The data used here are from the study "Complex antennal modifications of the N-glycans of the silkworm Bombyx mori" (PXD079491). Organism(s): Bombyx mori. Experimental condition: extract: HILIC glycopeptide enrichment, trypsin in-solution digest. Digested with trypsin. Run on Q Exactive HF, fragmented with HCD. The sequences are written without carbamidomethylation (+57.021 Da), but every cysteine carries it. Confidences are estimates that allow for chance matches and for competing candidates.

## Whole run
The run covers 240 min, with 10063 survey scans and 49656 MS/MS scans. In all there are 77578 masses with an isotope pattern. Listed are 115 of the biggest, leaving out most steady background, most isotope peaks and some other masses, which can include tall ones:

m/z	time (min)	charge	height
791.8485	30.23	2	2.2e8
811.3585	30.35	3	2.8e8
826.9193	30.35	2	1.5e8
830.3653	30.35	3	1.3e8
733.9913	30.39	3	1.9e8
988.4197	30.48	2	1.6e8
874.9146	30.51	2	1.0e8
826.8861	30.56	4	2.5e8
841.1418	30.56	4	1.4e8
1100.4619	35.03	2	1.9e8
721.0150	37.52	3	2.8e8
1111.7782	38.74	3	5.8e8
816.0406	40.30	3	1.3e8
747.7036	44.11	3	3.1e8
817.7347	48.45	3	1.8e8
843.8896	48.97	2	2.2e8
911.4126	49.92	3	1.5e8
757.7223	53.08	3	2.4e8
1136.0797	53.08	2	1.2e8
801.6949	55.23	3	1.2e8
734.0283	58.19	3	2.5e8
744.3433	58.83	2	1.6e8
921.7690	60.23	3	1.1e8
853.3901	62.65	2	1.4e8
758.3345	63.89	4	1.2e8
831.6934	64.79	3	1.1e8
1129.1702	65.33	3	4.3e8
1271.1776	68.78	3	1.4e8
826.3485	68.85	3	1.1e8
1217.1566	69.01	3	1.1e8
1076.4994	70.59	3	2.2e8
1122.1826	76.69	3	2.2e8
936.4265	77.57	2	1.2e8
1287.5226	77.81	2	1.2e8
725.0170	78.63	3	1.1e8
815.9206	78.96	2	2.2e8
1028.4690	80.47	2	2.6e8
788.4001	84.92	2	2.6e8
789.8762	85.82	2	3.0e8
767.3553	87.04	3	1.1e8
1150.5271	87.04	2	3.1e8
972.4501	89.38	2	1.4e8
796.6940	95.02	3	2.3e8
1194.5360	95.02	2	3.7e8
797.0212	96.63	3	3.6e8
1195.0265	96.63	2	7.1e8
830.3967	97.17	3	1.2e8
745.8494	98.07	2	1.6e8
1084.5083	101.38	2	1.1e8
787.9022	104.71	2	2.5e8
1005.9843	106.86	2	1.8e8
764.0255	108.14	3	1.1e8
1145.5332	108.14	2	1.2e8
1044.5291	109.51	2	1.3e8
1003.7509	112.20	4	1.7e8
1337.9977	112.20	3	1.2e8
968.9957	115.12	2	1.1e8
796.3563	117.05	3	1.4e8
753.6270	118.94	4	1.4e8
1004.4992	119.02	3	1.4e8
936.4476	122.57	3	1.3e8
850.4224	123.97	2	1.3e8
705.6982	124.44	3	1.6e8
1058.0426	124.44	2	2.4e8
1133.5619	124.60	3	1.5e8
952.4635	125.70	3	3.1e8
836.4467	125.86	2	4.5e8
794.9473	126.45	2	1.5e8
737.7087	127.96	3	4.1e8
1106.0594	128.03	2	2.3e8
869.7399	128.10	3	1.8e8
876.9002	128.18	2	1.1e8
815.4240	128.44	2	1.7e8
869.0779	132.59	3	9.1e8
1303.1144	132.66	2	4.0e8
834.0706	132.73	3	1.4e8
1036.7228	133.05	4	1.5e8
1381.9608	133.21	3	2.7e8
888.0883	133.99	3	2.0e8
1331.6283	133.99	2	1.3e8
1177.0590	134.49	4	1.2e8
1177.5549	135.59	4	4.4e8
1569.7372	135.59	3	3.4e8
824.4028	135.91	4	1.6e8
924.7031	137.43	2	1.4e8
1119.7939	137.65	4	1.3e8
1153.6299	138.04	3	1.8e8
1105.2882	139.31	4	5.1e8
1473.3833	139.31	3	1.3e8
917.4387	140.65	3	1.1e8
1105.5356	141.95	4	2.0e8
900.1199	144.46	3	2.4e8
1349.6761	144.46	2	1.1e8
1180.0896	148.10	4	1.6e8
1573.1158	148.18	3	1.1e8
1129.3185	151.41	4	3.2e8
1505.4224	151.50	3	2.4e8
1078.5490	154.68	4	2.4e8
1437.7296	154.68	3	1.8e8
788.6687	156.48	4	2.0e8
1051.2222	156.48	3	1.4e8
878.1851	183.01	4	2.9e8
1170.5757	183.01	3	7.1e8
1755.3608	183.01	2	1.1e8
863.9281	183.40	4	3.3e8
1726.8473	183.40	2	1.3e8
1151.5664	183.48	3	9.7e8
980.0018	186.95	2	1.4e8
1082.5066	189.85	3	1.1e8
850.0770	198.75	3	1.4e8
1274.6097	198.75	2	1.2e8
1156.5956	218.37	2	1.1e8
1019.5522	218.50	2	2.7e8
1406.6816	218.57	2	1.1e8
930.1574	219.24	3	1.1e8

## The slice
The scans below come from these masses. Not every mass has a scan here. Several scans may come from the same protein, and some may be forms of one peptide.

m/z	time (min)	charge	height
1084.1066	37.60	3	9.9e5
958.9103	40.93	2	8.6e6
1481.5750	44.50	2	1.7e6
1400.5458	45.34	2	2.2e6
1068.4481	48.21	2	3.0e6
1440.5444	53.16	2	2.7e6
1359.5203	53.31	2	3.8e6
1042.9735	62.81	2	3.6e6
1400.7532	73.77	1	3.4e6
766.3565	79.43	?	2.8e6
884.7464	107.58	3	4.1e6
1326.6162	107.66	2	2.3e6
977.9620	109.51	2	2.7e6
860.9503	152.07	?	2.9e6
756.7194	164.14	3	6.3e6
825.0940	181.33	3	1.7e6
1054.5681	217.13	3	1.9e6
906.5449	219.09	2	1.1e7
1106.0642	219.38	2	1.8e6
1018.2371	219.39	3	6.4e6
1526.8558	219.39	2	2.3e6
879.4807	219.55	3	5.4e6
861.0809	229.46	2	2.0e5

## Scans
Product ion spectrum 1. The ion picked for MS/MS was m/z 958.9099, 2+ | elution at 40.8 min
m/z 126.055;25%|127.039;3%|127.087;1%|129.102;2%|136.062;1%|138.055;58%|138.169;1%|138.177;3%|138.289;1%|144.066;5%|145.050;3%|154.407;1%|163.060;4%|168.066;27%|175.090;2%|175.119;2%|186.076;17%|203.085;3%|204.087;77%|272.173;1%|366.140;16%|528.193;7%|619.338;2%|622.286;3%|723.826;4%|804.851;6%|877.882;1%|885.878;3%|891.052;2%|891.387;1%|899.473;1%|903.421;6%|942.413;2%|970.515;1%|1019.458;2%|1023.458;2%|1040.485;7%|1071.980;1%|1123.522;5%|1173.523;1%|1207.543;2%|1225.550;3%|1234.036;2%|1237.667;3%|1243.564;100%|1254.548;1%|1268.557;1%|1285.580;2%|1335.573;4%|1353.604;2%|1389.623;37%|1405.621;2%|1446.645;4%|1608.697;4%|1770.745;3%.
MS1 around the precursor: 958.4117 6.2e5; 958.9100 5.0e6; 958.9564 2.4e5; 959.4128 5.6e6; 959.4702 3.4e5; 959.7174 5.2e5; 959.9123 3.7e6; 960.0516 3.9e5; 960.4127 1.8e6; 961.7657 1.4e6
Possible peptides:
1. AMVYEN[+876.3223]ASR (very likely)
Source protein: Spondin-1 (A0A8R2ALG5)
Ion assignments: 175.119 y1+, 203.085 b2+, 175.090 a2+, 138.055 HexNAc fragment, 144.066 HexNAc fragment, 168.066 HexNAc-2H2O, 186.076 HexNAc-H2O, 204.087 HexNAc, 366.140 HexHexNAc, 528.193 Hex2HexNAc, 622.286 Y1++, 723.826 Y2++, 804.851 Y3++, 885.878 Y4++, 1040.485 Y0+, 1243.564 Y1+, 1389.623 Y1+Fuc+, 1446.645 Y2+, 1608.697 Y3+, 1770.745 Y4+

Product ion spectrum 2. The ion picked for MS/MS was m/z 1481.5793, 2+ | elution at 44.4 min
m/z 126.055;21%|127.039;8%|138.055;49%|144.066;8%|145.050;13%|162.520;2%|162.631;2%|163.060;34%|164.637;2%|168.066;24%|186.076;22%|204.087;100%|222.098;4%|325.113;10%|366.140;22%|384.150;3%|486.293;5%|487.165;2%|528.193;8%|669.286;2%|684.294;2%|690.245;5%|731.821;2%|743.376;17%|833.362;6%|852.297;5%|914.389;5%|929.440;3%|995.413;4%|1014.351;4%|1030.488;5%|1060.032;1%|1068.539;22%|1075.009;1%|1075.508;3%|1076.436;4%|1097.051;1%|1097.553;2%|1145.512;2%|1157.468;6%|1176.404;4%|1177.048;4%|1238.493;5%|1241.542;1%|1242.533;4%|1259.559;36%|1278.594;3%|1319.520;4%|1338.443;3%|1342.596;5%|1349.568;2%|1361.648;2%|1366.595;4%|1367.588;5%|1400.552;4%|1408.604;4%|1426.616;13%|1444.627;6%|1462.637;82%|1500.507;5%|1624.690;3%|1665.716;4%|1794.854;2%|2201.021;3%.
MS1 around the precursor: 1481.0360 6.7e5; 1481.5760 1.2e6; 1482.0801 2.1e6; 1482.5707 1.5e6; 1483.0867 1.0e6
Possible peptides:
1. N[+1702.5813]DTGEPCPELK (very likely)
Source protein: CN hydrolase domain-containing protein (A0A8R2APL8)
Ion assignments: 486.293 y4+, 743.376 y6+, 929.440 y8+, 1030.488 y9+, 1145.512 y10+, 138.055 HexNAc fragment, 144.066 HexNAc fragment, 168.066 HexNAc-2H2O, 186.076 HexNAc-H2O, 204.087 HexNAc, 366.140 HexHexNAc, 528.193 Hex2HexNAc, 731.821 Y1++, 833.362 Y2++, 914.389 Y3++, 995.413 Y4++, 1076.436 Y5++, 1259.559 Y0+, 1462.637 Y1+, 1665.716 Y2+

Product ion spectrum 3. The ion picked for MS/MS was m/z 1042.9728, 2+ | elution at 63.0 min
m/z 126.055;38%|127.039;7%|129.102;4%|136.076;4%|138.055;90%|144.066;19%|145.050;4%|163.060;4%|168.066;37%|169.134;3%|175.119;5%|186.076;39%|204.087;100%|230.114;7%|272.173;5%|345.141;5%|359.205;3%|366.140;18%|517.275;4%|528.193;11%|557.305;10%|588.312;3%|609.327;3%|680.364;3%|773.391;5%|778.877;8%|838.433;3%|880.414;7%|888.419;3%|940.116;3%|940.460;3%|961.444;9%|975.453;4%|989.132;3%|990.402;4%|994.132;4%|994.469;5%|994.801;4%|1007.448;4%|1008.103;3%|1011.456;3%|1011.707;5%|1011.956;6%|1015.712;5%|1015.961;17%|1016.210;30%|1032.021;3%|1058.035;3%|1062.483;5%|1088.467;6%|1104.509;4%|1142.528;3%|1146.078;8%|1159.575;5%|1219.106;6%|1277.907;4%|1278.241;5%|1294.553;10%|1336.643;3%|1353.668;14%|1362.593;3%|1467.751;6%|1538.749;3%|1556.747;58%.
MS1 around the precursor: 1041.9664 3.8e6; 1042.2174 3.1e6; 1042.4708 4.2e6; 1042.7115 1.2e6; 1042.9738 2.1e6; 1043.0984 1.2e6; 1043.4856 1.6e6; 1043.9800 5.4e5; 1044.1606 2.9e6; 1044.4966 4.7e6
Possible peptides:
1. VNSN[+730.2644]TSAAFTVDK with an M+1 precursor (very likely)
Source protein: Spondin-1 (A0A8R2ALG5)
Ion assignments: 609.327 y5+, 680.364 y6+, 838.433 y8+, 129.102 y1-H2O+, 975.453 b10-H2O+, 138.055 HexNAc fragment, 144.066 HexNAc fragment, 168.066 HexNAc-2H2O, 186.076 HexNAc-H2O, 204.087 HexNAc, 366.140 HexHexNAc, 528.193 Hex2HexNAc, 778.877 Y1++, 880.414 Y2++, 961.444 Y3++, 1353.668 Y0+, 1556.747 Y1+, 230.114 int. SAA

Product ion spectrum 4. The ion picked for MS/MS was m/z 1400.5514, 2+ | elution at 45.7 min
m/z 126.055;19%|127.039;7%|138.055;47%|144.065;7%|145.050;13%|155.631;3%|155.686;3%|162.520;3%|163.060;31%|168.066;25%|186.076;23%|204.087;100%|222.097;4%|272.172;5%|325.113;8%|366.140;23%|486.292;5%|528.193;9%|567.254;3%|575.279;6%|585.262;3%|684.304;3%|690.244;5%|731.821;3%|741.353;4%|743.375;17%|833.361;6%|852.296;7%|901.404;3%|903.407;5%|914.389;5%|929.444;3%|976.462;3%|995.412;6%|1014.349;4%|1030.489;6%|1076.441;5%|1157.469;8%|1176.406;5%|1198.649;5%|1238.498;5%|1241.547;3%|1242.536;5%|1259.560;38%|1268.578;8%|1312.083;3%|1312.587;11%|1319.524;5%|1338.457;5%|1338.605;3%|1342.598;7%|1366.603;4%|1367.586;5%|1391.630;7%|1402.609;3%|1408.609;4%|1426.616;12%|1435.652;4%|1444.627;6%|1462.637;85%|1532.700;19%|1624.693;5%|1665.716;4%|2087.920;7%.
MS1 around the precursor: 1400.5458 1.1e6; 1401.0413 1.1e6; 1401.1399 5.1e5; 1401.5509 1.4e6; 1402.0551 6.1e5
Possible peptides:
1. N[+1540.5285]DTGEPCPELK (very likely)
Source protein: CN hydrolase domain-containing protein (A0A8R2APL8)
Ion assignments: 486.292 y4+, 743.375 y6+, 929.444 y8+, 1030.489 y9+, 138.055 HexNAc fragment, 144.065 HexNAc fragment, 168.066 HexNAc-2H2O, 186.076 HexNAc-H2O, 204.087 HexNAc, 366.140 HexHexNAc, 528.193 Hex2HexNAc, 731.821 Y1++, 833.361 Y2++, 914.389 Y3++, 995.412 Y4++, 1076.441 Y5++, 1259.560 Y0+, 1462.637 Y1+, 1665.716 Y2+

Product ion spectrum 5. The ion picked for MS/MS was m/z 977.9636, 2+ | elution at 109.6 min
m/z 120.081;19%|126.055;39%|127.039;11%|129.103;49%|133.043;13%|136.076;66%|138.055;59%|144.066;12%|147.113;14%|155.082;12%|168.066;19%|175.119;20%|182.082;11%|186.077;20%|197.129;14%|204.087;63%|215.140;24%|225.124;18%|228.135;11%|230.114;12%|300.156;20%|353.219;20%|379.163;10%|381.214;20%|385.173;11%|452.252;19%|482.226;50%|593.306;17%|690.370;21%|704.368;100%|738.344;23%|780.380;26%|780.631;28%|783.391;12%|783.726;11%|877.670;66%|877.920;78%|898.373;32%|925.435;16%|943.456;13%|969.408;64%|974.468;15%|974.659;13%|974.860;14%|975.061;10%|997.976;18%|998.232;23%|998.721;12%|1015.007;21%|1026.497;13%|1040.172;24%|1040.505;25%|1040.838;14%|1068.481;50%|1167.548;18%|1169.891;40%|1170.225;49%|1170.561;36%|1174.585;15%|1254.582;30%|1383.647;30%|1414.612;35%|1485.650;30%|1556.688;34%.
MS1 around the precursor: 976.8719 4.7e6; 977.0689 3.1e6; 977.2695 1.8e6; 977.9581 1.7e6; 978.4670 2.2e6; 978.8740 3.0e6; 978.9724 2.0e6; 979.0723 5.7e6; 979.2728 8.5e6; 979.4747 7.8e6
Possible peptides:
1. EIGVAACSVVACSNNEFK (near certain)
Source protein: CN hydrolase domain-containing protein (A0A8R2APL8)
Ion assignments: 147.113 y1+, 738.344 y6+, 898.373 y7+, 969.408 y8+, 1068.481 y9+, 1167.548 y10+, 1254.582 y11+, 1414.612 y12+, 1485.650 y13+, 1556.688 y14+, 300.156 b3+, 129.103 y1-H2O+, 225.124 b2-H2O+, 381.214 b4-H2O+, 452.252 b5-H2O+, 215.140 a2+, 228.135 int. GVA, 120.081 immonium F, 133.043 immonium C(cam)

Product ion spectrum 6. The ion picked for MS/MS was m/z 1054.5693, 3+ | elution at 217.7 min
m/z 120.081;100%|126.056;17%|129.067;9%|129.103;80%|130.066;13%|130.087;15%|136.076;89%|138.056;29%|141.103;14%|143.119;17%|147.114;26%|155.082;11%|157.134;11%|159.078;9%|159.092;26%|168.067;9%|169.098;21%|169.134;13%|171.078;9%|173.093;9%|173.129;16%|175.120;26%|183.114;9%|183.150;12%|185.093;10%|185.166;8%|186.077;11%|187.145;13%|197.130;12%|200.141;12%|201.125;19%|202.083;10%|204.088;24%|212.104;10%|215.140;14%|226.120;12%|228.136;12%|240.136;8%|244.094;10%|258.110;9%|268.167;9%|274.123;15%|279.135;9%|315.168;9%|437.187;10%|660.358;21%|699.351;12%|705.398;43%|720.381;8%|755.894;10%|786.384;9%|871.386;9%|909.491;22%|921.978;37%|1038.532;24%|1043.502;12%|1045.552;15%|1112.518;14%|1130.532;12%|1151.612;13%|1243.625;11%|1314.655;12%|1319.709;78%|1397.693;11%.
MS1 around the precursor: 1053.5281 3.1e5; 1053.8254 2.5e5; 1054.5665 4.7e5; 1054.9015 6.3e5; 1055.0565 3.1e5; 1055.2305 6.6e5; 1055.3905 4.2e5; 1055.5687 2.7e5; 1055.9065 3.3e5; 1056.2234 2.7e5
Possible peptides:
1. YVLHSADWASLATISNLPAIEGFPFTNVK (very likely)
Source protein: CREG-like beta-barrel domain-containing protein (A0A8R2AJU3)
Ion assignments: 147.114 y1+, 705.398 y6+, 909.491 y8+, 1038.532 y9+, 1151.612 y10+, 1319.709 y12+, 660.358 y12++, 786.384 b7+, 1043.502 b9+, 1130.532 b10+, 1243.625 b11+, 1314.655 b12+, 921.978 b17++, 129.103 y1-H2O+, 130.087 y1-NH3+, 1112.518 b10-H2O+, 1397.693 b13-H2O+, 699.351 b13-H2O++, 755.894 b14-H2O++, 141.103 int. PA-CO, 155.082 int. AT-H2O, 159.078 int. SA, 169.098 int. PA, 173.093 int. AT, 173.129 int. SL-CO, 183.114 int. SL-H2O, 187.145 int. TI-CO, 197.130 int. TI-H2O, 200.141 int. NL-CO, 201.125 int. SL, 202.083 int. SN, 215.140 int. TI, 228.136 int. NL, 315.168 int. ISN, 120.081 immonium F, 136.076 immonium Y, 159.092 immonium W

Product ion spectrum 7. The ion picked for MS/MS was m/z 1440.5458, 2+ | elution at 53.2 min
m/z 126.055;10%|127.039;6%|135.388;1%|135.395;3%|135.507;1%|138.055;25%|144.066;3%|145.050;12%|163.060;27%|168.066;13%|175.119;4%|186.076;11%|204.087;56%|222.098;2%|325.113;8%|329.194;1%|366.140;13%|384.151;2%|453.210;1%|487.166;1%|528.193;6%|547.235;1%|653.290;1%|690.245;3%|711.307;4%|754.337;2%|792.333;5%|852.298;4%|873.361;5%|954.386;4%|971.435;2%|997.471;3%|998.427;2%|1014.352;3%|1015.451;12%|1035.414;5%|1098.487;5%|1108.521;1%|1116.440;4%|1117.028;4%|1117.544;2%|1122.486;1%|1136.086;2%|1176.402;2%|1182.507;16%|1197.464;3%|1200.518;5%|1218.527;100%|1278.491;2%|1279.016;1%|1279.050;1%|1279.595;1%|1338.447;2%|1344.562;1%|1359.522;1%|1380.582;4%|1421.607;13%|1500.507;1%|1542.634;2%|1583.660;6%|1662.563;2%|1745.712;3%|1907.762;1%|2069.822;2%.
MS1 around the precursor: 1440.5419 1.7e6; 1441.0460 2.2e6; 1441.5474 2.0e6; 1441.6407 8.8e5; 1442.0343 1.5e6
Possible peptides:
1. N[+1864.6342]FTAEYDR (very likely)
Source protein: Band 7 domain-containing protein (A0A8R2DN19)
Ion assignments: 175.119 y1+, 453.210 y3+, 653.290 y5+, 754.337 y6+, 138.055 HexNAc fragment, 144.066 HexNAc fragment, 168.066 HexNAc-2H2O, 186.076 HexNAc-H2O, 204.087 HexNAc, 366.140 HexHexNAc, 528.193 Hex2HexNAc, 711.307 Y2++, 792.333 Y3++, 873.361 Y4++, 954.386 Y5++, 1015.451 Y0+, 1218.527 Y1+, 1421.607 Y2+, 1583.660 Y3+, 1745.712 Y4+, 1907.762 Y5+

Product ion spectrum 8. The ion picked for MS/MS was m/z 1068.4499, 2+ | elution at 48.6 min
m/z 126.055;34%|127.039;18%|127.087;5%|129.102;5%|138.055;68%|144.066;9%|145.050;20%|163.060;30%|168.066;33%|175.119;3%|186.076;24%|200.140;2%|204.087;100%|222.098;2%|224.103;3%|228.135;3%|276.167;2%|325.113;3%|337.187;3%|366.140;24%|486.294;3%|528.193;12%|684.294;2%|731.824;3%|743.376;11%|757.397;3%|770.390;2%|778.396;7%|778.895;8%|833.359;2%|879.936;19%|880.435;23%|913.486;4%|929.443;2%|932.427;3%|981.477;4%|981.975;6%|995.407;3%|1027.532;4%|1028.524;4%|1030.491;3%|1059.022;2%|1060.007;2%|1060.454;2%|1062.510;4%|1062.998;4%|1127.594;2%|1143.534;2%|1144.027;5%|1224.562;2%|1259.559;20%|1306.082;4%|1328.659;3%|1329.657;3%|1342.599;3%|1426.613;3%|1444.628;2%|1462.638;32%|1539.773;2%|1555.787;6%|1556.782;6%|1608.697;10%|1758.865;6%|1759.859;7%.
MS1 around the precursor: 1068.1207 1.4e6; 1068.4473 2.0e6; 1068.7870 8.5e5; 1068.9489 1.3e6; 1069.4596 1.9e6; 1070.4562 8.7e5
Possible peptides:
1. N[+876.3223]DTGEPCPELK (very likely)
Source protein: CN hydrolase domain-containing protein (A0A8R2APL8)
Ion assignments: 486.294 y4+, 743.376 y6+, 929.443 y8+, 1030.491 y9+, 129.102 y1-H2O+, 138.055 HexNAc fragment, 144.066 HexNAc fragment, 168.066 HexNAc-2H2O, 186.076 HexNAc-H2O, 204.087 HexNAc, 366.140 HexHexNAc, 528.193 Hex2HexNAc, 731.824 Y1++, 833.359 Y2++, 995.407 Y4++, 1259.559 Y0+, 1462.638 Y1+, 1608.697 Y1+Fuc+

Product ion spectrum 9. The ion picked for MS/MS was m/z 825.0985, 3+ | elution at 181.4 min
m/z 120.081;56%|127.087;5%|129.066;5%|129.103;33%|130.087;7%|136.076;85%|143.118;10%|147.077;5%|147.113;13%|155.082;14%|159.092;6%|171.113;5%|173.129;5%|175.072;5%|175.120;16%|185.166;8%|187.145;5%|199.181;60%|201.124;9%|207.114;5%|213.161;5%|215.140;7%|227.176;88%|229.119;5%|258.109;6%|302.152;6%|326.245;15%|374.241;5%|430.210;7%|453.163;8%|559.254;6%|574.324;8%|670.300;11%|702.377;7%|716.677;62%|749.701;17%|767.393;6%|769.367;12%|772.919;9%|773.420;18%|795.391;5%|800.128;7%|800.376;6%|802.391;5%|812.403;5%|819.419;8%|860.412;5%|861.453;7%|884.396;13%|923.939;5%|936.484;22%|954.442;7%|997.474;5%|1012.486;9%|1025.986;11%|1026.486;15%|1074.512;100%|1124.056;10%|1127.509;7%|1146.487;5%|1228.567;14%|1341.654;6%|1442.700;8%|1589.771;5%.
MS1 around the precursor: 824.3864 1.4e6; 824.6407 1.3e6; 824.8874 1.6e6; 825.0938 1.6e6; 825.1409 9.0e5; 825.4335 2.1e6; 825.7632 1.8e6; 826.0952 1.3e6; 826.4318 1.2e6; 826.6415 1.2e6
Possible peptides:
1. LLVPGFQEFTLTDKDVSCTFR (near certain)
Source protein: CN hydrolase domain-containing protein (A0A8R2APL8)
Ion assignments: 175.120 y1+, 670.300 y5+, 769.367 y6+, 884.396 y7+, 1012.486 y8+, 1228.567 y10+, 1341.654 y11+, 1442.700 y12+, 1589.771 y13+, 795.391 y13++, 923.939 y15++, 997.474 y16++, 1025.986 y17++, 1074.512 y18++, 716.677 y18+++, 749.701 y19+++, 227.176 b2+, 326.245 b3+, 199.181 a2+, 819.419 prec-NH3+++, 127.087 int. PG-CO, 155.082 int. PG, 185.166 int. LV-CO, 187.145 int. TL-CO, 213.161 int. LV, 215.140 int. TL, 258.109 int. QE, 302.152 int. PGF, 430.210 int. PGFQ, 559.254 int. PGFQE, 120.081 immonium F, 1026.486 y17++ M+1

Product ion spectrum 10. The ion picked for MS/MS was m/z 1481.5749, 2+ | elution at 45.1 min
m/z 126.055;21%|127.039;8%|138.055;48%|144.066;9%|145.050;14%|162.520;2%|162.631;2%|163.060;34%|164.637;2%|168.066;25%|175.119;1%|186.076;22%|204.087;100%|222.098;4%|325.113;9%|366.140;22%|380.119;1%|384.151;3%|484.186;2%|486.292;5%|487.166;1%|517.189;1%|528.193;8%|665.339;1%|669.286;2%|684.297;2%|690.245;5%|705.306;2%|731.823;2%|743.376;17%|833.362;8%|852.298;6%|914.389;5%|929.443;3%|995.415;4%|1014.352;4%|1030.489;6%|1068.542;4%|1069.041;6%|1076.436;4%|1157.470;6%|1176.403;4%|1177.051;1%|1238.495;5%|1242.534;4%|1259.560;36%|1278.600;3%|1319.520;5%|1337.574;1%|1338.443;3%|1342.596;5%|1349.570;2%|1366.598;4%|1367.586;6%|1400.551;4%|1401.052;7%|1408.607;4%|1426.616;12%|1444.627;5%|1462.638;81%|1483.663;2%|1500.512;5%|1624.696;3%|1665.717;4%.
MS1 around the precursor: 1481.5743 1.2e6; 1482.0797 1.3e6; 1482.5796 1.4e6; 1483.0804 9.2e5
Possible peptides:
1. N[+1702.5813]DTGEPCPELK (very likely)
Source protein: CN hydrolase domain-containing protein (A0A8R2APL8)
Ion assignments: 486.292 y4+, 743.376 y6+, 929.443 y8+, 1030.489 y9+, 517.189 b5+, 138.055 HexNAc fragment, 144.066 HexNAc fragment, 168.066 HexNAc-2H2O, 186.076 HexNAc-H2O, 204.087 HexNAc, 366.140 HexHexNAc, 528.193 Hex2HexNAc, 731.823 Y1++, 833.362 Y2++, 914.389 Y3++, 995.415 Y4++, 1076.436 Y5++, 1259.560 Y0+, 1462.638 Y1+, 1665.717 Y2+, 484.186 int. EPCP

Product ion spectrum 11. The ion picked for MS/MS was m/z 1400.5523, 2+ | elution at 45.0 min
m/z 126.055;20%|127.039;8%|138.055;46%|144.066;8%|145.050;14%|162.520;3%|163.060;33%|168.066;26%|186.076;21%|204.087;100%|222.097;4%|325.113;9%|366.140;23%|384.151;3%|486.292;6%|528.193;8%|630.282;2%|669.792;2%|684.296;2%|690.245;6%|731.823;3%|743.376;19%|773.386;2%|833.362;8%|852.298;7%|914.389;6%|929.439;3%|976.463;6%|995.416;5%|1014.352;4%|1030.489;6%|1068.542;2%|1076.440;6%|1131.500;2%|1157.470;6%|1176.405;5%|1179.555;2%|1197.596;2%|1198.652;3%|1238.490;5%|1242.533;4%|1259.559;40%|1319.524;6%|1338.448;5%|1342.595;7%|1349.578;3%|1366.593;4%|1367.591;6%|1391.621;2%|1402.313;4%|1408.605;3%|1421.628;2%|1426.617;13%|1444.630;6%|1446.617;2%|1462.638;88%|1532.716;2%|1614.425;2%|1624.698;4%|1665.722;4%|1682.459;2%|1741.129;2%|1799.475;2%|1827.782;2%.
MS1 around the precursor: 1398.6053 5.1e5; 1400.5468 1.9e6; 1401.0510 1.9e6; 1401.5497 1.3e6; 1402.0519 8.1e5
Possible peptides:
1. N[+1540.5285]DTGEPCPELK (very likely)
Source protein: CN hydrolase domain-containing protein (A0A8R2APL8)
Ion assignments: 486.292 y4+, 743.376 y6+, 929.439 y8+, 1030.489 y9+, 138.055 HexNAc fragment, 144.066 HexNAc fragment, 168.066 HexNAc-2H2O, 186.076 HexNAc-H2O, 204.087 HexNAc, 366.140 HexHexNAc, 528.193 Hex2HexNAc, 630.282 Y0++, 731.823 Y1++, 833.362 Y2++, 914.389 Y3++, 995.416 Y4++, 1076.440 Y5++, 1259.559 Y0+, 1462.638 Y1+, 1665.722 Y2+, 1827.782 Y3+

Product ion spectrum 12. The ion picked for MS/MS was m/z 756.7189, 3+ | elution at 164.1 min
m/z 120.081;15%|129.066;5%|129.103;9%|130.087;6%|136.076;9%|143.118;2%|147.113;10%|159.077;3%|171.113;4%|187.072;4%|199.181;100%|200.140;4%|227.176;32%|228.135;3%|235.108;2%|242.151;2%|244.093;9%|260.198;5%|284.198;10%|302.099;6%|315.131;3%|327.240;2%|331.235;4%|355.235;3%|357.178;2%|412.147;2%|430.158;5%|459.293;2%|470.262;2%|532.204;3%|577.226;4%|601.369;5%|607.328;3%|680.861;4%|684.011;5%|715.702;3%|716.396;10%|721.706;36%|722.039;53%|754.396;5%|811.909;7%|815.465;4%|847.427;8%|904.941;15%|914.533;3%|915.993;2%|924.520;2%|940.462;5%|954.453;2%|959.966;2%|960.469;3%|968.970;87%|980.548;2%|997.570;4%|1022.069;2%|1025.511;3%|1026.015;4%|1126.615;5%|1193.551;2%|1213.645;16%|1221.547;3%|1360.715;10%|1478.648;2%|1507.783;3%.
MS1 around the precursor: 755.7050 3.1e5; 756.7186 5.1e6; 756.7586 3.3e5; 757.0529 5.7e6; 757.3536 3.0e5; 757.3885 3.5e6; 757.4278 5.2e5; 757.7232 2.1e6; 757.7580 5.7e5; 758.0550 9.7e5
Possible peptides: none found

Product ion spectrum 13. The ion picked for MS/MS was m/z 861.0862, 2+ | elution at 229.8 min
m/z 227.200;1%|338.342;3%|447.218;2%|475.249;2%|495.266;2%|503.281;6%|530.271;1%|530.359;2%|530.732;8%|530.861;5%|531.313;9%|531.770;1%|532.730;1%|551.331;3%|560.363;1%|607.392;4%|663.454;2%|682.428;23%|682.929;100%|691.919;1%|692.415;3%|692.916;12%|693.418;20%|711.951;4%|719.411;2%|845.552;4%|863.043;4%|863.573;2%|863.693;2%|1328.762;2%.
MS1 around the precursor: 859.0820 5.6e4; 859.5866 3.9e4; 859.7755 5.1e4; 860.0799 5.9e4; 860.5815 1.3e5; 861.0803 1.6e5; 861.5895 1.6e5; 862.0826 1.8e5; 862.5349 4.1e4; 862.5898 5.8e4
Possible peptides: unassigned

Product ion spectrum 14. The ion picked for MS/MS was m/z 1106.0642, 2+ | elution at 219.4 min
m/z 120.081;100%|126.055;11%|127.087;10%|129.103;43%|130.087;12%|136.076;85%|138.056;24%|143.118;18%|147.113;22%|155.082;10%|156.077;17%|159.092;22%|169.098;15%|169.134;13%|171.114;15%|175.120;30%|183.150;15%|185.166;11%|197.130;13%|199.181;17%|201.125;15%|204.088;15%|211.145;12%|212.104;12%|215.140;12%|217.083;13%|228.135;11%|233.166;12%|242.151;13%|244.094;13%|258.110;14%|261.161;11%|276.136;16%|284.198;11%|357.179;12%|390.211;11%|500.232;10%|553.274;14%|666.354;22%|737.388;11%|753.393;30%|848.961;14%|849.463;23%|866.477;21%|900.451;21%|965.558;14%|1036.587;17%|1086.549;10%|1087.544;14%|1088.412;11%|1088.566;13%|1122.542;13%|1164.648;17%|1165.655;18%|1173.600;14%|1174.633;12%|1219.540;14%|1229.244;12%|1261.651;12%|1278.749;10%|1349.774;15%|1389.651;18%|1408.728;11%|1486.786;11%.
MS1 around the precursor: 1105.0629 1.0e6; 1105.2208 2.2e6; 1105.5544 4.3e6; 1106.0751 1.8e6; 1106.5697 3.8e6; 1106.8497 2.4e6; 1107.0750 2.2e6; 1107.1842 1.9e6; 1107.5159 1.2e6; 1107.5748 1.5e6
Possible peptides:
1. LIGADADFFSEMVVDAAQAIK (very likely)
Source protein: T-complex protein 1 subunit alpha (101742382, A0A8R2AFN9)
Ion assignments: 147.113 y1+, 1261.651 y12+, 1408.728 y13+, 284.198 b3+, 129.103 y1-H2O+, 130.087 y1-NH3+, 199.181 a2+, 120.081 immonium F
Likely co-fragmented peptide: MTQIMFETFNCPAMYVAIQAVLSLYASGR (3+, m/z 1104.89): 175.120 y1+, 390.211 y4+, 553.274 y5+, 753.393 y7+, 866.477 y8+, 1036.587 y10+, 1164.648 y11+

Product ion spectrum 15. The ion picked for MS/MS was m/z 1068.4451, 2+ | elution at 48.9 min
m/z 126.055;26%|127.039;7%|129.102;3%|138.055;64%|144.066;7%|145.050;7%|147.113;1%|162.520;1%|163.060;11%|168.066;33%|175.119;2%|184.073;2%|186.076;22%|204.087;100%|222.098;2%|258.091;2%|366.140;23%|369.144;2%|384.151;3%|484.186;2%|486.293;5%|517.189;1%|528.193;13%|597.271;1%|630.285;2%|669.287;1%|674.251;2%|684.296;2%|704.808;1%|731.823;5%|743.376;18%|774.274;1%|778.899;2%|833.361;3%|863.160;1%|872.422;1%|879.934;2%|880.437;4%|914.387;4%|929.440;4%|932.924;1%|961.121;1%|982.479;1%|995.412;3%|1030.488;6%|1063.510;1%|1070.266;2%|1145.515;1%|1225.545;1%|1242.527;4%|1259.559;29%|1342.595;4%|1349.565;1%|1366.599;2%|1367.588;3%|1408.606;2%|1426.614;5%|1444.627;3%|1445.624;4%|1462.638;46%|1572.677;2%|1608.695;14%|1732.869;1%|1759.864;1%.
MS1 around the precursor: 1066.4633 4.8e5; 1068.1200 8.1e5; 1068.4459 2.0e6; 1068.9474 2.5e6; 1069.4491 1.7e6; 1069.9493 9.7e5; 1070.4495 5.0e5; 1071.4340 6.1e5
Possible peptides:
1. N[+876.3223]DTGEPCPELK (very likely)
Source protein: CN hydrolase domain-containing protein (A0A8R2APL8)
Ion assignments: 147.113 y1+, 486.293 y4+, 743.376 y6+, 872.422 y7+, 929.440 y8+, 1030.488 y9+, 1145.515 y10+, 517.189 b5+, 774.274 b7+, 129.102 y1-H2O+, 138.055 HexNAc fragment, 144.066 HexNAc fragment, 168.066 HexNAc-2H2O, 186.076 HexNAc-H2O, 204.087 HexNAc, 366.140 HexHexNAc, 528.193 Hex2HexNAc, 630.285 Y0++, 731.823 Y1++, 833.361 Y2++, 914.387 Y3++, 995.412 Y4++, 1259.559 Y0+, 1462.638 Y1+, 1608.695 Y1+Fuc+, 258.091 int. PC, 484.186 int. EPCP, 597.271 int. PCPEL

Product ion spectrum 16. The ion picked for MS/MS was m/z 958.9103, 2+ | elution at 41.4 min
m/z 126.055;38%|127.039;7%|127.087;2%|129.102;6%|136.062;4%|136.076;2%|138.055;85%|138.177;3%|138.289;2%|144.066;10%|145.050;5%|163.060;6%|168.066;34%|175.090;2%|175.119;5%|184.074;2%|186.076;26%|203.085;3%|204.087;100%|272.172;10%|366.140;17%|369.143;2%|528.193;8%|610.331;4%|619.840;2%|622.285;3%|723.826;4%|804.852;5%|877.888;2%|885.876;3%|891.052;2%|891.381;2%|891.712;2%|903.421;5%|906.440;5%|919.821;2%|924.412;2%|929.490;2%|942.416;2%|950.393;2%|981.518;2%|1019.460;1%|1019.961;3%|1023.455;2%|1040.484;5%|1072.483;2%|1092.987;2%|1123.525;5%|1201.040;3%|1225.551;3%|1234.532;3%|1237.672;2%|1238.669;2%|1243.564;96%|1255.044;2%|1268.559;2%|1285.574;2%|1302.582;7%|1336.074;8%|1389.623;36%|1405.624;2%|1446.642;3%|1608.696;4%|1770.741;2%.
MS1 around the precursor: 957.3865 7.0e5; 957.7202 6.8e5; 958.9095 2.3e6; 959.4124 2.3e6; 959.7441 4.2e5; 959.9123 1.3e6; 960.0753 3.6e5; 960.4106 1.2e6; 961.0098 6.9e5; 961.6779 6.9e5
Possible peptides:
1. AMVYEN[+876.3223]ASR (very likely)
Source protein: Spondin-1 (A0A8R2ALG5)
Ion assignments: 175.119 y1+, 203.085 b2+, 175.090 a2+, 138.055 HexNAc fragment, 144.066 HexNAc fragment, 168.066 HexNAc-2H2O, 186.076 HexNAc-H2O, 204.087 HexNAc, 366.140 HexHexNAc, 528.193 Hex2HexNAc, 622.285 Y1++, 723.826 Y2++, 804.852 Y3++, 885.876 Y4++, 1040.484 Y0+, 1243.564 Y1+, 1389.623 Y1+Fuc+, 1446.642 Y2+, 1608.696 Y3+, 1770.741 Y4+, 136.076 immonium Y

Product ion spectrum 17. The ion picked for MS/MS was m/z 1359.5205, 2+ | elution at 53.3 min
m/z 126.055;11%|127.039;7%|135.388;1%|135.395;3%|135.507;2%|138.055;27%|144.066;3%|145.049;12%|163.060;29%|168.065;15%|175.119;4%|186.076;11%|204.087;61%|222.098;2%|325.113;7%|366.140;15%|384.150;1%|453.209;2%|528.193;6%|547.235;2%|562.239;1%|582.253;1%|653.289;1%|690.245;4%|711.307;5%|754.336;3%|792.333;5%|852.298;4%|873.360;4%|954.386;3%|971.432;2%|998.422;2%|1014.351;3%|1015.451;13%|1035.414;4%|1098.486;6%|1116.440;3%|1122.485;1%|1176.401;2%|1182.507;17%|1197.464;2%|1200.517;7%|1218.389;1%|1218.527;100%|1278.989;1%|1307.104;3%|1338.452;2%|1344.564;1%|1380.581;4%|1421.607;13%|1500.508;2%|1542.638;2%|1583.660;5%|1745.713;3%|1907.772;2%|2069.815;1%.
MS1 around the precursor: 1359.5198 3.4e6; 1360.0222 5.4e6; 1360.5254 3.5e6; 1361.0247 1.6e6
Possible peptides:
1. N[+1702.5813]FTAEYDR (very likely)
Source protein: Band 7 domain-containing protein (A0A8R2DN19)
Ion assignments: 175.119 y1+, 453.209 y3+, 582.253 y4+, 653.289 y5+, 754.336 y6+, 138.055 HexNAc fragment, 144.066 HexNAc fragment, 168.065 HexNAc-2H2O, 186.076 HexNAc-H2O, 204.087 HexNAc, 366.140 HexHexNAc, 528.193 Hex2HexNAc, 711.307 Y2++, 792.333 Y3++, 873.360 Y4++, 954.386 Y5++, 1015.451 Y0+, 1218.527 Y1+, 1421.607 Y2+, 1583.660 Y3+, 1745.713 Y4+, 1907.772 Y5+

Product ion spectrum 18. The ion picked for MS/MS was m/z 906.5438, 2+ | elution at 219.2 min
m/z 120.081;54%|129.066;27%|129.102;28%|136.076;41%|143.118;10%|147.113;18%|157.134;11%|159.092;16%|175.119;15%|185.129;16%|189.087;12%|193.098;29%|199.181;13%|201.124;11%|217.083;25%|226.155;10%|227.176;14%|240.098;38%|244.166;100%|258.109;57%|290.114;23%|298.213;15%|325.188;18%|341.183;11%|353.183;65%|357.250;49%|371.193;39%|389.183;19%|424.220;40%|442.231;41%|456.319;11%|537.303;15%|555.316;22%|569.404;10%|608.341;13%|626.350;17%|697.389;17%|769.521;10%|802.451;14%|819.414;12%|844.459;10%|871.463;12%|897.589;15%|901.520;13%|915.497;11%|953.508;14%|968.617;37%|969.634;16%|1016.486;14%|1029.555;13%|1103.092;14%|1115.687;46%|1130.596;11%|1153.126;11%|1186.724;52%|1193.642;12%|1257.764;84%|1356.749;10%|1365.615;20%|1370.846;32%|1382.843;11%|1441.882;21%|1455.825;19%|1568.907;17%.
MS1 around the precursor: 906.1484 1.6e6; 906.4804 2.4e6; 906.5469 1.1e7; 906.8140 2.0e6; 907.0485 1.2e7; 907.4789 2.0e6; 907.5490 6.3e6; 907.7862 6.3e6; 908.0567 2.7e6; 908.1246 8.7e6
Possible peptides:
1. EQLAIAAFAQSLLVIPK (near certain)
Source protein: T-complex protein 1 subunit alpha (101742382, A0A8R2AFN9)
Ion assignments: 147.113 y1+, 244.166 y2+, 357.250 y3+, 456.319 y4+, 569.404 y5+, 769.521 y7+, 968.617 y9+, 1115.687 y10+, 1186.724 y11+, 1257.764 y12+, 1370.846 y13+, 1441.882 y14+, 258.109 b2+, 371.193 b3+, 442.231 b4+, 555.316 b5+, 626.350 b6+, 697.389 b7+, 844.459 b8+, 915.497 b9+, 1130.596 b11+, 1356.749 b13+, 1455.825 b14+, 1568.907 b15+, 129.102 y1-H2O+, 226.155 y2-H2O+, 240.098 b2-H2O+, 353.183 b3-H2O+, 424.220 b4-H2O+, 537.303 b5-H2O+, 608.341 b6-H2O+, 157.134 int. LA-CO, 185.129 int. LA, 199.181 int. LL-CO, 201.124 int. SL, 227.176 int. LL, 298.213 int. LAI, 120.081 immonium F

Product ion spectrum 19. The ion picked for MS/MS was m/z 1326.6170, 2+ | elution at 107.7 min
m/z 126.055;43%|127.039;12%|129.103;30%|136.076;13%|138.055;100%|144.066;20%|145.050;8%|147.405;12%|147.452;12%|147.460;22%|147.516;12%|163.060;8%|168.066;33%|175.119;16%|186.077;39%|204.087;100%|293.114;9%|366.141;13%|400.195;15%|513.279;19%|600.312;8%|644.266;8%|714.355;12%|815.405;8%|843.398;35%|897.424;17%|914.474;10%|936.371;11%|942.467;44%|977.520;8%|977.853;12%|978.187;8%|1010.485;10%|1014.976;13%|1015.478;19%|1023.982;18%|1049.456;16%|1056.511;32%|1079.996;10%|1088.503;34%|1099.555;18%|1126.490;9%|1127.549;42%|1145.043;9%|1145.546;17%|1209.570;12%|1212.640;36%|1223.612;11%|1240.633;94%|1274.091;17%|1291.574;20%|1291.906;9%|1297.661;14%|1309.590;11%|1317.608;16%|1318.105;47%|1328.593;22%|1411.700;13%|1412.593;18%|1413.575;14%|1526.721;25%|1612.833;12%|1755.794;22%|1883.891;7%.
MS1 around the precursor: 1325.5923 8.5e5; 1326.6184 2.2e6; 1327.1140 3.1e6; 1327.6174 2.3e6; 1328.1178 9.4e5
Possible peptides:
1. RNEISNEVNAIGNDNDKYEIEES (near certain)
Source protein: CN hydrolase domain-containing protein (A0A8R2APL8)
Ion assignments: 897.424 y7+, 1126.490 y9+, 1412.593 y12+, 400.195 b3+, 513.279 b4+, 600.312 b5+, 714.355 b6+, 843.398 b7+, 942.467 b8+, 1056.511 b9+, 1127.549 b10+, 1240.633 b11+, 1297.661 b12+, 1411.700 b13+, 1526.721 b14+, 1755.794 b16+, 1883.891 b17+, 1023.982 b18++, 1088.503 b19++, 1145.043 b20++, 1209.570 b21++, 1274.091 b22++, 1223.612 b11-NH3+, 1014.976 b18-H2O++, 1079.996 b19-NH3++, 815.405 a7+, 914.474 a8+, 1099.555 a10+, 1212.640 a11+, 1317.608 prec-H2O++, 1318.105 prec-NH3++, 293.114 int. YE, 136.076 immonium Y, 1015.478 b18-H2O++ M+1, 1145.546 b20++ M+1

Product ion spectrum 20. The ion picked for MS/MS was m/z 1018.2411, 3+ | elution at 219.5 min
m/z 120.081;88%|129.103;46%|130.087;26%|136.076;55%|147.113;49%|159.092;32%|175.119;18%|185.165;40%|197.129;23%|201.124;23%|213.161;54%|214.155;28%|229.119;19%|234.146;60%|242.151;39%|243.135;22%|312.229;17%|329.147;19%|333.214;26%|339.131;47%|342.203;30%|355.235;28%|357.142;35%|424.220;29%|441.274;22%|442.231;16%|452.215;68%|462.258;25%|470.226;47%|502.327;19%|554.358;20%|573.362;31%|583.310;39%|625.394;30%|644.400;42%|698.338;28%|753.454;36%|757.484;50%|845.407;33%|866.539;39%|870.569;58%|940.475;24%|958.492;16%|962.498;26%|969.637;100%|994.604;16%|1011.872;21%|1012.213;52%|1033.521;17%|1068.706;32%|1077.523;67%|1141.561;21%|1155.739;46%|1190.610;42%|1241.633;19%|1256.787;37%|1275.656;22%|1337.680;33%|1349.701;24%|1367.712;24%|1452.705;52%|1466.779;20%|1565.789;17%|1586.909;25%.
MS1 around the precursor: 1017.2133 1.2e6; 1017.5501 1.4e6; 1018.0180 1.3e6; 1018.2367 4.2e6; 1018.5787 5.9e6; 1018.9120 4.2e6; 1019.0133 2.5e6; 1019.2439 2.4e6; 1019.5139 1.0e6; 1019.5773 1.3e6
Possible peptides:
1. VLVELAQLQDEEVGDGTTSVVIIAAELLK (near certain)
Source protein: T-complex protein 1 subunit alpha (101742382, A0A8R2AFN9)
Ion assignments: 147.113 y1+, 502.327 y4+, 573.362 y5+, 644.400 y6+, 757.484 y7+, 870.569 y8+, 969.637 y9+, 1068.706 y10+, 1155.739 y11+, 1256.787 y12+, 1586.909 y16+, 213.161 b2+, 312.229 b3+, 441.274 b4+, 554.358 b5+, 625.394 b6+, 753.454 b7+, 866.539 b8+, 994.604 b9+, 1367.712 b12+, 1466.779 b13+, 129.103 y1-H2O+, 130.087 y1-NH3+, 1349.701 b12-H2O+, 185.165 a2+, 201.124 int. VE-CO, 214.155 int. QL-CO, 229.119 int. VE, 242.151 int. QL, 243.135 int. EL, 329.147 int. VGDG, 342.203 int. LVE, 442.231 int. ELAQ

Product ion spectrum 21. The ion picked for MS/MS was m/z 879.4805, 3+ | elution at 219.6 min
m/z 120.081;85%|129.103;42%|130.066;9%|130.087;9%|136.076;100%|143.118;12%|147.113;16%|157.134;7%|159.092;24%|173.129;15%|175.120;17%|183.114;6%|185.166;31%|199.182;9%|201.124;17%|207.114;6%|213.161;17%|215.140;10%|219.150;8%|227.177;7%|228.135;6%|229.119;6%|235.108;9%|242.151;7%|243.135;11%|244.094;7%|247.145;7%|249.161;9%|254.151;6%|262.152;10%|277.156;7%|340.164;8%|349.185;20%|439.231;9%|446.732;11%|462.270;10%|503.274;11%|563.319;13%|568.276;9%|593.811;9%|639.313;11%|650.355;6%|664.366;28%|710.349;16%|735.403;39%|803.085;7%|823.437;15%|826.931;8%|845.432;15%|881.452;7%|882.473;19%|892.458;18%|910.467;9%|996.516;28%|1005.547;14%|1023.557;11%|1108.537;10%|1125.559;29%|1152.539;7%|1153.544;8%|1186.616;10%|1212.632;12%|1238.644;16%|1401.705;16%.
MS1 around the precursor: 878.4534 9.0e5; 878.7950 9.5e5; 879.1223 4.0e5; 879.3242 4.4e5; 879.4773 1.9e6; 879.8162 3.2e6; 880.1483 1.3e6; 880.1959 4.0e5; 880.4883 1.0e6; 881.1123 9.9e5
Possible peptides:
1. LVPGGGAVEAALSIYLENFATTLSSR (near certain)
Source protein: T-complex protein 1 subunit alpha (101742382, A0A8R2AFN9)
Ion assignments: 175.120 y1+, 262.152 y2+, 349.185 y3+, 462.270 y4+, 563.319 y5+, 664.366 y6+, 735.403 y7+, 882.473 y8+, 996.516 y9+, 1125.559 y10+, 1238.644 y11+, 1401.705 y12+, 1212.632 y24++, 213.161 b2+, 1108.537 y10-NH3+, 185.166 a2+, 173.129 int. LS-CO, 183.114 int. LS-H2O, 201.124 int. LS, 215.140 int. TL, 228.135 int. GAV, 229.119 int. VE, 243.135 int. LE, 244.094 int. EN, 249.161 int. IY-CO, 254.151 int. VPG, 277.156 int. IY, 340.164 int. PGGGA, 439.231 int. PGGGAV, 120.081 immonium F, 136.076 immonium Y

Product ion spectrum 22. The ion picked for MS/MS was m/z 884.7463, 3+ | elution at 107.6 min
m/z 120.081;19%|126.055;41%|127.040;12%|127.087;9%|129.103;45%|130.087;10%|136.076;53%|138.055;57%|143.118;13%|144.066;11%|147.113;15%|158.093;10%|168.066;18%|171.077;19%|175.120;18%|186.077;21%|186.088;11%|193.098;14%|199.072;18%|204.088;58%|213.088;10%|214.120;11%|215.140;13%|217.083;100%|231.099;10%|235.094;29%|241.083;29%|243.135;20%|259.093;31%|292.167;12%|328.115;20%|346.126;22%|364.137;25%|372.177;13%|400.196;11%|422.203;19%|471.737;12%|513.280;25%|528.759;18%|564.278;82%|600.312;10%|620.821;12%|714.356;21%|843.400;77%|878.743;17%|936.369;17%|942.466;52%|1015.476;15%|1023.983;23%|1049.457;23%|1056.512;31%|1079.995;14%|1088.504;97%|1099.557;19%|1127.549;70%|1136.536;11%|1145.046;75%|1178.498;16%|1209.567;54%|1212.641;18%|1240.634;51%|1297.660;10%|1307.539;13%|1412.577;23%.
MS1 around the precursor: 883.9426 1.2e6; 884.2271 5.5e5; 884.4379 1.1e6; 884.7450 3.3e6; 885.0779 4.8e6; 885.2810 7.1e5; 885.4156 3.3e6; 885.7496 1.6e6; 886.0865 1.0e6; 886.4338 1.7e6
The same neutral mass as scan 19, in a different charge state and at about the same time. The peaks in common include that scan's b10+, b11+, b12+, b18++, b19++, b20++, b21++ and y12+.
Possible peptides:
1. RNEISNEVNAIGNDNDKYEIEES (near certain)
Source protein: CN hydrolase domain-containing protein (A0A8R2APL8)
Ion assignments: 235.094 y2+, 364.137 y3+, 1412.577 y12+, 400.196 b3+, 513.280 b4+, 600.312 b5+, 714.356 b6+, 843.400 b7+, 422.203 b7++, 942.466 b8+, 471.737 b8++, 1056.512 b9+, 528.759 b9++, 1127.549 b10+, 564.278 b10++, 1240.634 b11+, 620.821 b11++, 1297.660 b12+, 1023.983 b18++, 1088.504 b19++, 1145.046 b20++, 1209.567 b21++, 217.083 y2-H2O+, 346.126 y3-H2O+, 1015.476 b18-NH3++, 1079.995 b19-NH3++, 1136.536 b20-NH3++, 1099.557 a10+, 1212.641 a11+, 878.743 prec-H2O+++, 158.093 int. NA-CO, 186.088 int. NA, 214.120 int. VN, 215.140 int. EI-CO, 231.099 int. EE-CO, 241.083 int. EE-H2O, 243.135 int. EI, 259.093 int. EE, 292.167 int. KY, 372.177 int. EIE, 136.076 immonium Y

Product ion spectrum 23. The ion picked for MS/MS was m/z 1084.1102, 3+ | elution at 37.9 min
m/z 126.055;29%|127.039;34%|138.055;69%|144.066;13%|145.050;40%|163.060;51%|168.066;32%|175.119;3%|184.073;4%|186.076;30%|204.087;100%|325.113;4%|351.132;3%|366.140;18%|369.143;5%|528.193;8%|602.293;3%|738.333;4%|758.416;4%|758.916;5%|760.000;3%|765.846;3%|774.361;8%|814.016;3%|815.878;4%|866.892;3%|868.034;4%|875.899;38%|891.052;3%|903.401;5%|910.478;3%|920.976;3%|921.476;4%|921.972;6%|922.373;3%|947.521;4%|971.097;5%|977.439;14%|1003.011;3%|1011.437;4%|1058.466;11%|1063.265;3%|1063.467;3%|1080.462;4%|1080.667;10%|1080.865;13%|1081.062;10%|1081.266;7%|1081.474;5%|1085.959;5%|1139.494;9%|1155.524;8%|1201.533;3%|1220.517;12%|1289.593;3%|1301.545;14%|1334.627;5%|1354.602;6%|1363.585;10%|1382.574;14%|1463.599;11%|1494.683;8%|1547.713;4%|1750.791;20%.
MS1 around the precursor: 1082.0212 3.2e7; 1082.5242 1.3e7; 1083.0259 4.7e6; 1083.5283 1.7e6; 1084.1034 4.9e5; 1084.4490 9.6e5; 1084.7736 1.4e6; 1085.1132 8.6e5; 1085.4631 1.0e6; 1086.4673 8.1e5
Possible peptides: no confident match

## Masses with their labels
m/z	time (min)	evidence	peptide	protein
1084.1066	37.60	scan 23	unlabelled	-
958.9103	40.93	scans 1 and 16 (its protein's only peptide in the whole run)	AMVYEN[+876.3223]ASR	Spondin-1 (A0A8R2ALG5) (rests on one peptide)
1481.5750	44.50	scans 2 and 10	N[+1702.5813]DTGEPCPELK	CN hydrolase domain-containing protein (A0A8R2APL8)
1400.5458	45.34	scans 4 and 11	N[+1540.5285]DTGEPCPELK	CN hydrolase domain-containing protein (A0A8R2APL8)
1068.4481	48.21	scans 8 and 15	N[+876.3223]DTGEPCPELK	CN hydrolase domain-containing protein (A0A8R2APL8)
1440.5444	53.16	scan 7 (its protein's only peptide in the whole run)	N[+1864.6342]FTAEYDR	Band 7 domain-containing protein (A0A8R2DN19) (rests on one peptide)
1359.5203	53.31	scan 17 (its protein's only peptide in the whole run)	N[+1702.5813]FTAEYDR	Band 7 domain-containing protein (A0A8R2DN19) (rests on one peptide)
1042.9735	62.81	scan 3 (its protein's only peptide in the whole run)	VNSN[+730.2644]TSAAFTVDK with an M+1 precursor	Spondin-1 (A0A8R2ALG5) (rests on one peptide)
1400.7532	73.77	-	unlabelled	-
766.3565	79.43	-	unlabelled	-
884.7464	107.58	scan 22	RNEISNEVNAIGNDNDKYEIEES	CN hydrolase domain-containing protein (A0A8R2APL8)
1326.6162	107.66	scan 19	RNEISNEVNAIGNDNDKYEIEES	CN hydrolase domain-containing protein (A0A8R2APL8)
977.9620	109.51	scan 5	EIGVAACSVVACSNNEFK	CN hydrolase domain-containing protein (A0A8R2APL8)
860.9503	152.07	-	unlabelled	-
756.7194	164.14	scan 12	unlabelled	-
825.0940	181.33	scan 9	LLVPGFQEFTLTDKDVSCTFR	CN hydrolase domain-containing protein (A0A8R2APL8)
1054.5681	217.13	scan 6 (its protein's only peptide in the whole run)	YVLHSADWASLATISNLPAIEGFPFTNVK	CREG-like beta-barrel domain-containing protein (A0A8R2AJU3) (rests on one peptide)
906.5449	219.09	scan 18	EQLAIAAFAQSLLVIPK	T-complex protein 1 subunit alpha (A0A8R2AFN9)
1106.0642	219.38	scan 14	LIGADADFFSEMVVDAAQAIK	T-complex protein 1 subunit alpha (A0A8R2AFN9)
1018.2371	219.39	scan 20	VLVELAQLQDEEVGDGTTSVVIIAAELLK	T-complex protein 1 subunit alpha (A0A8R2AFN9)
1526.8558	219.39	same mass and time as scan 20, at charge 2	VLVELAQLQDEEVGDGTTSVVIIAAELLK	T-complex protein 1 subunit alpha (A0A8R2AFN9)
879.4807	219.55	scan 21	LVPGGGAVEAALSIYLENFATTLSSR	T-complex protein 1 subunit alpha (A0A8R2AFN9)
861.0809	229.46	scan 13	unlabelled	-

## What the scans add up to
- Scans 1, 3 and 16: 2 peptides of Spondin-1 (A0A8R2ALG5). These scans cover residues 141-149 and 269-281 of its 776 residues.
- Scans 2, 4, 5, 8, 9, 10, 11, 15, 19 and 22: 4 peptides of CN hydrolase domain-containing protein (A0A8R2APL8). These scans cover residues 129-139, 327-347, 376-393 and 520-542 of its 542 residues.
- Scans 14, 18, 20 and 21: 4 peptides of T-complex protein 1 subunit alpha (101742382, A0A8R2AFN9). These scans cover residues 77-105, 163-183 and 411-453 of its 555 residues.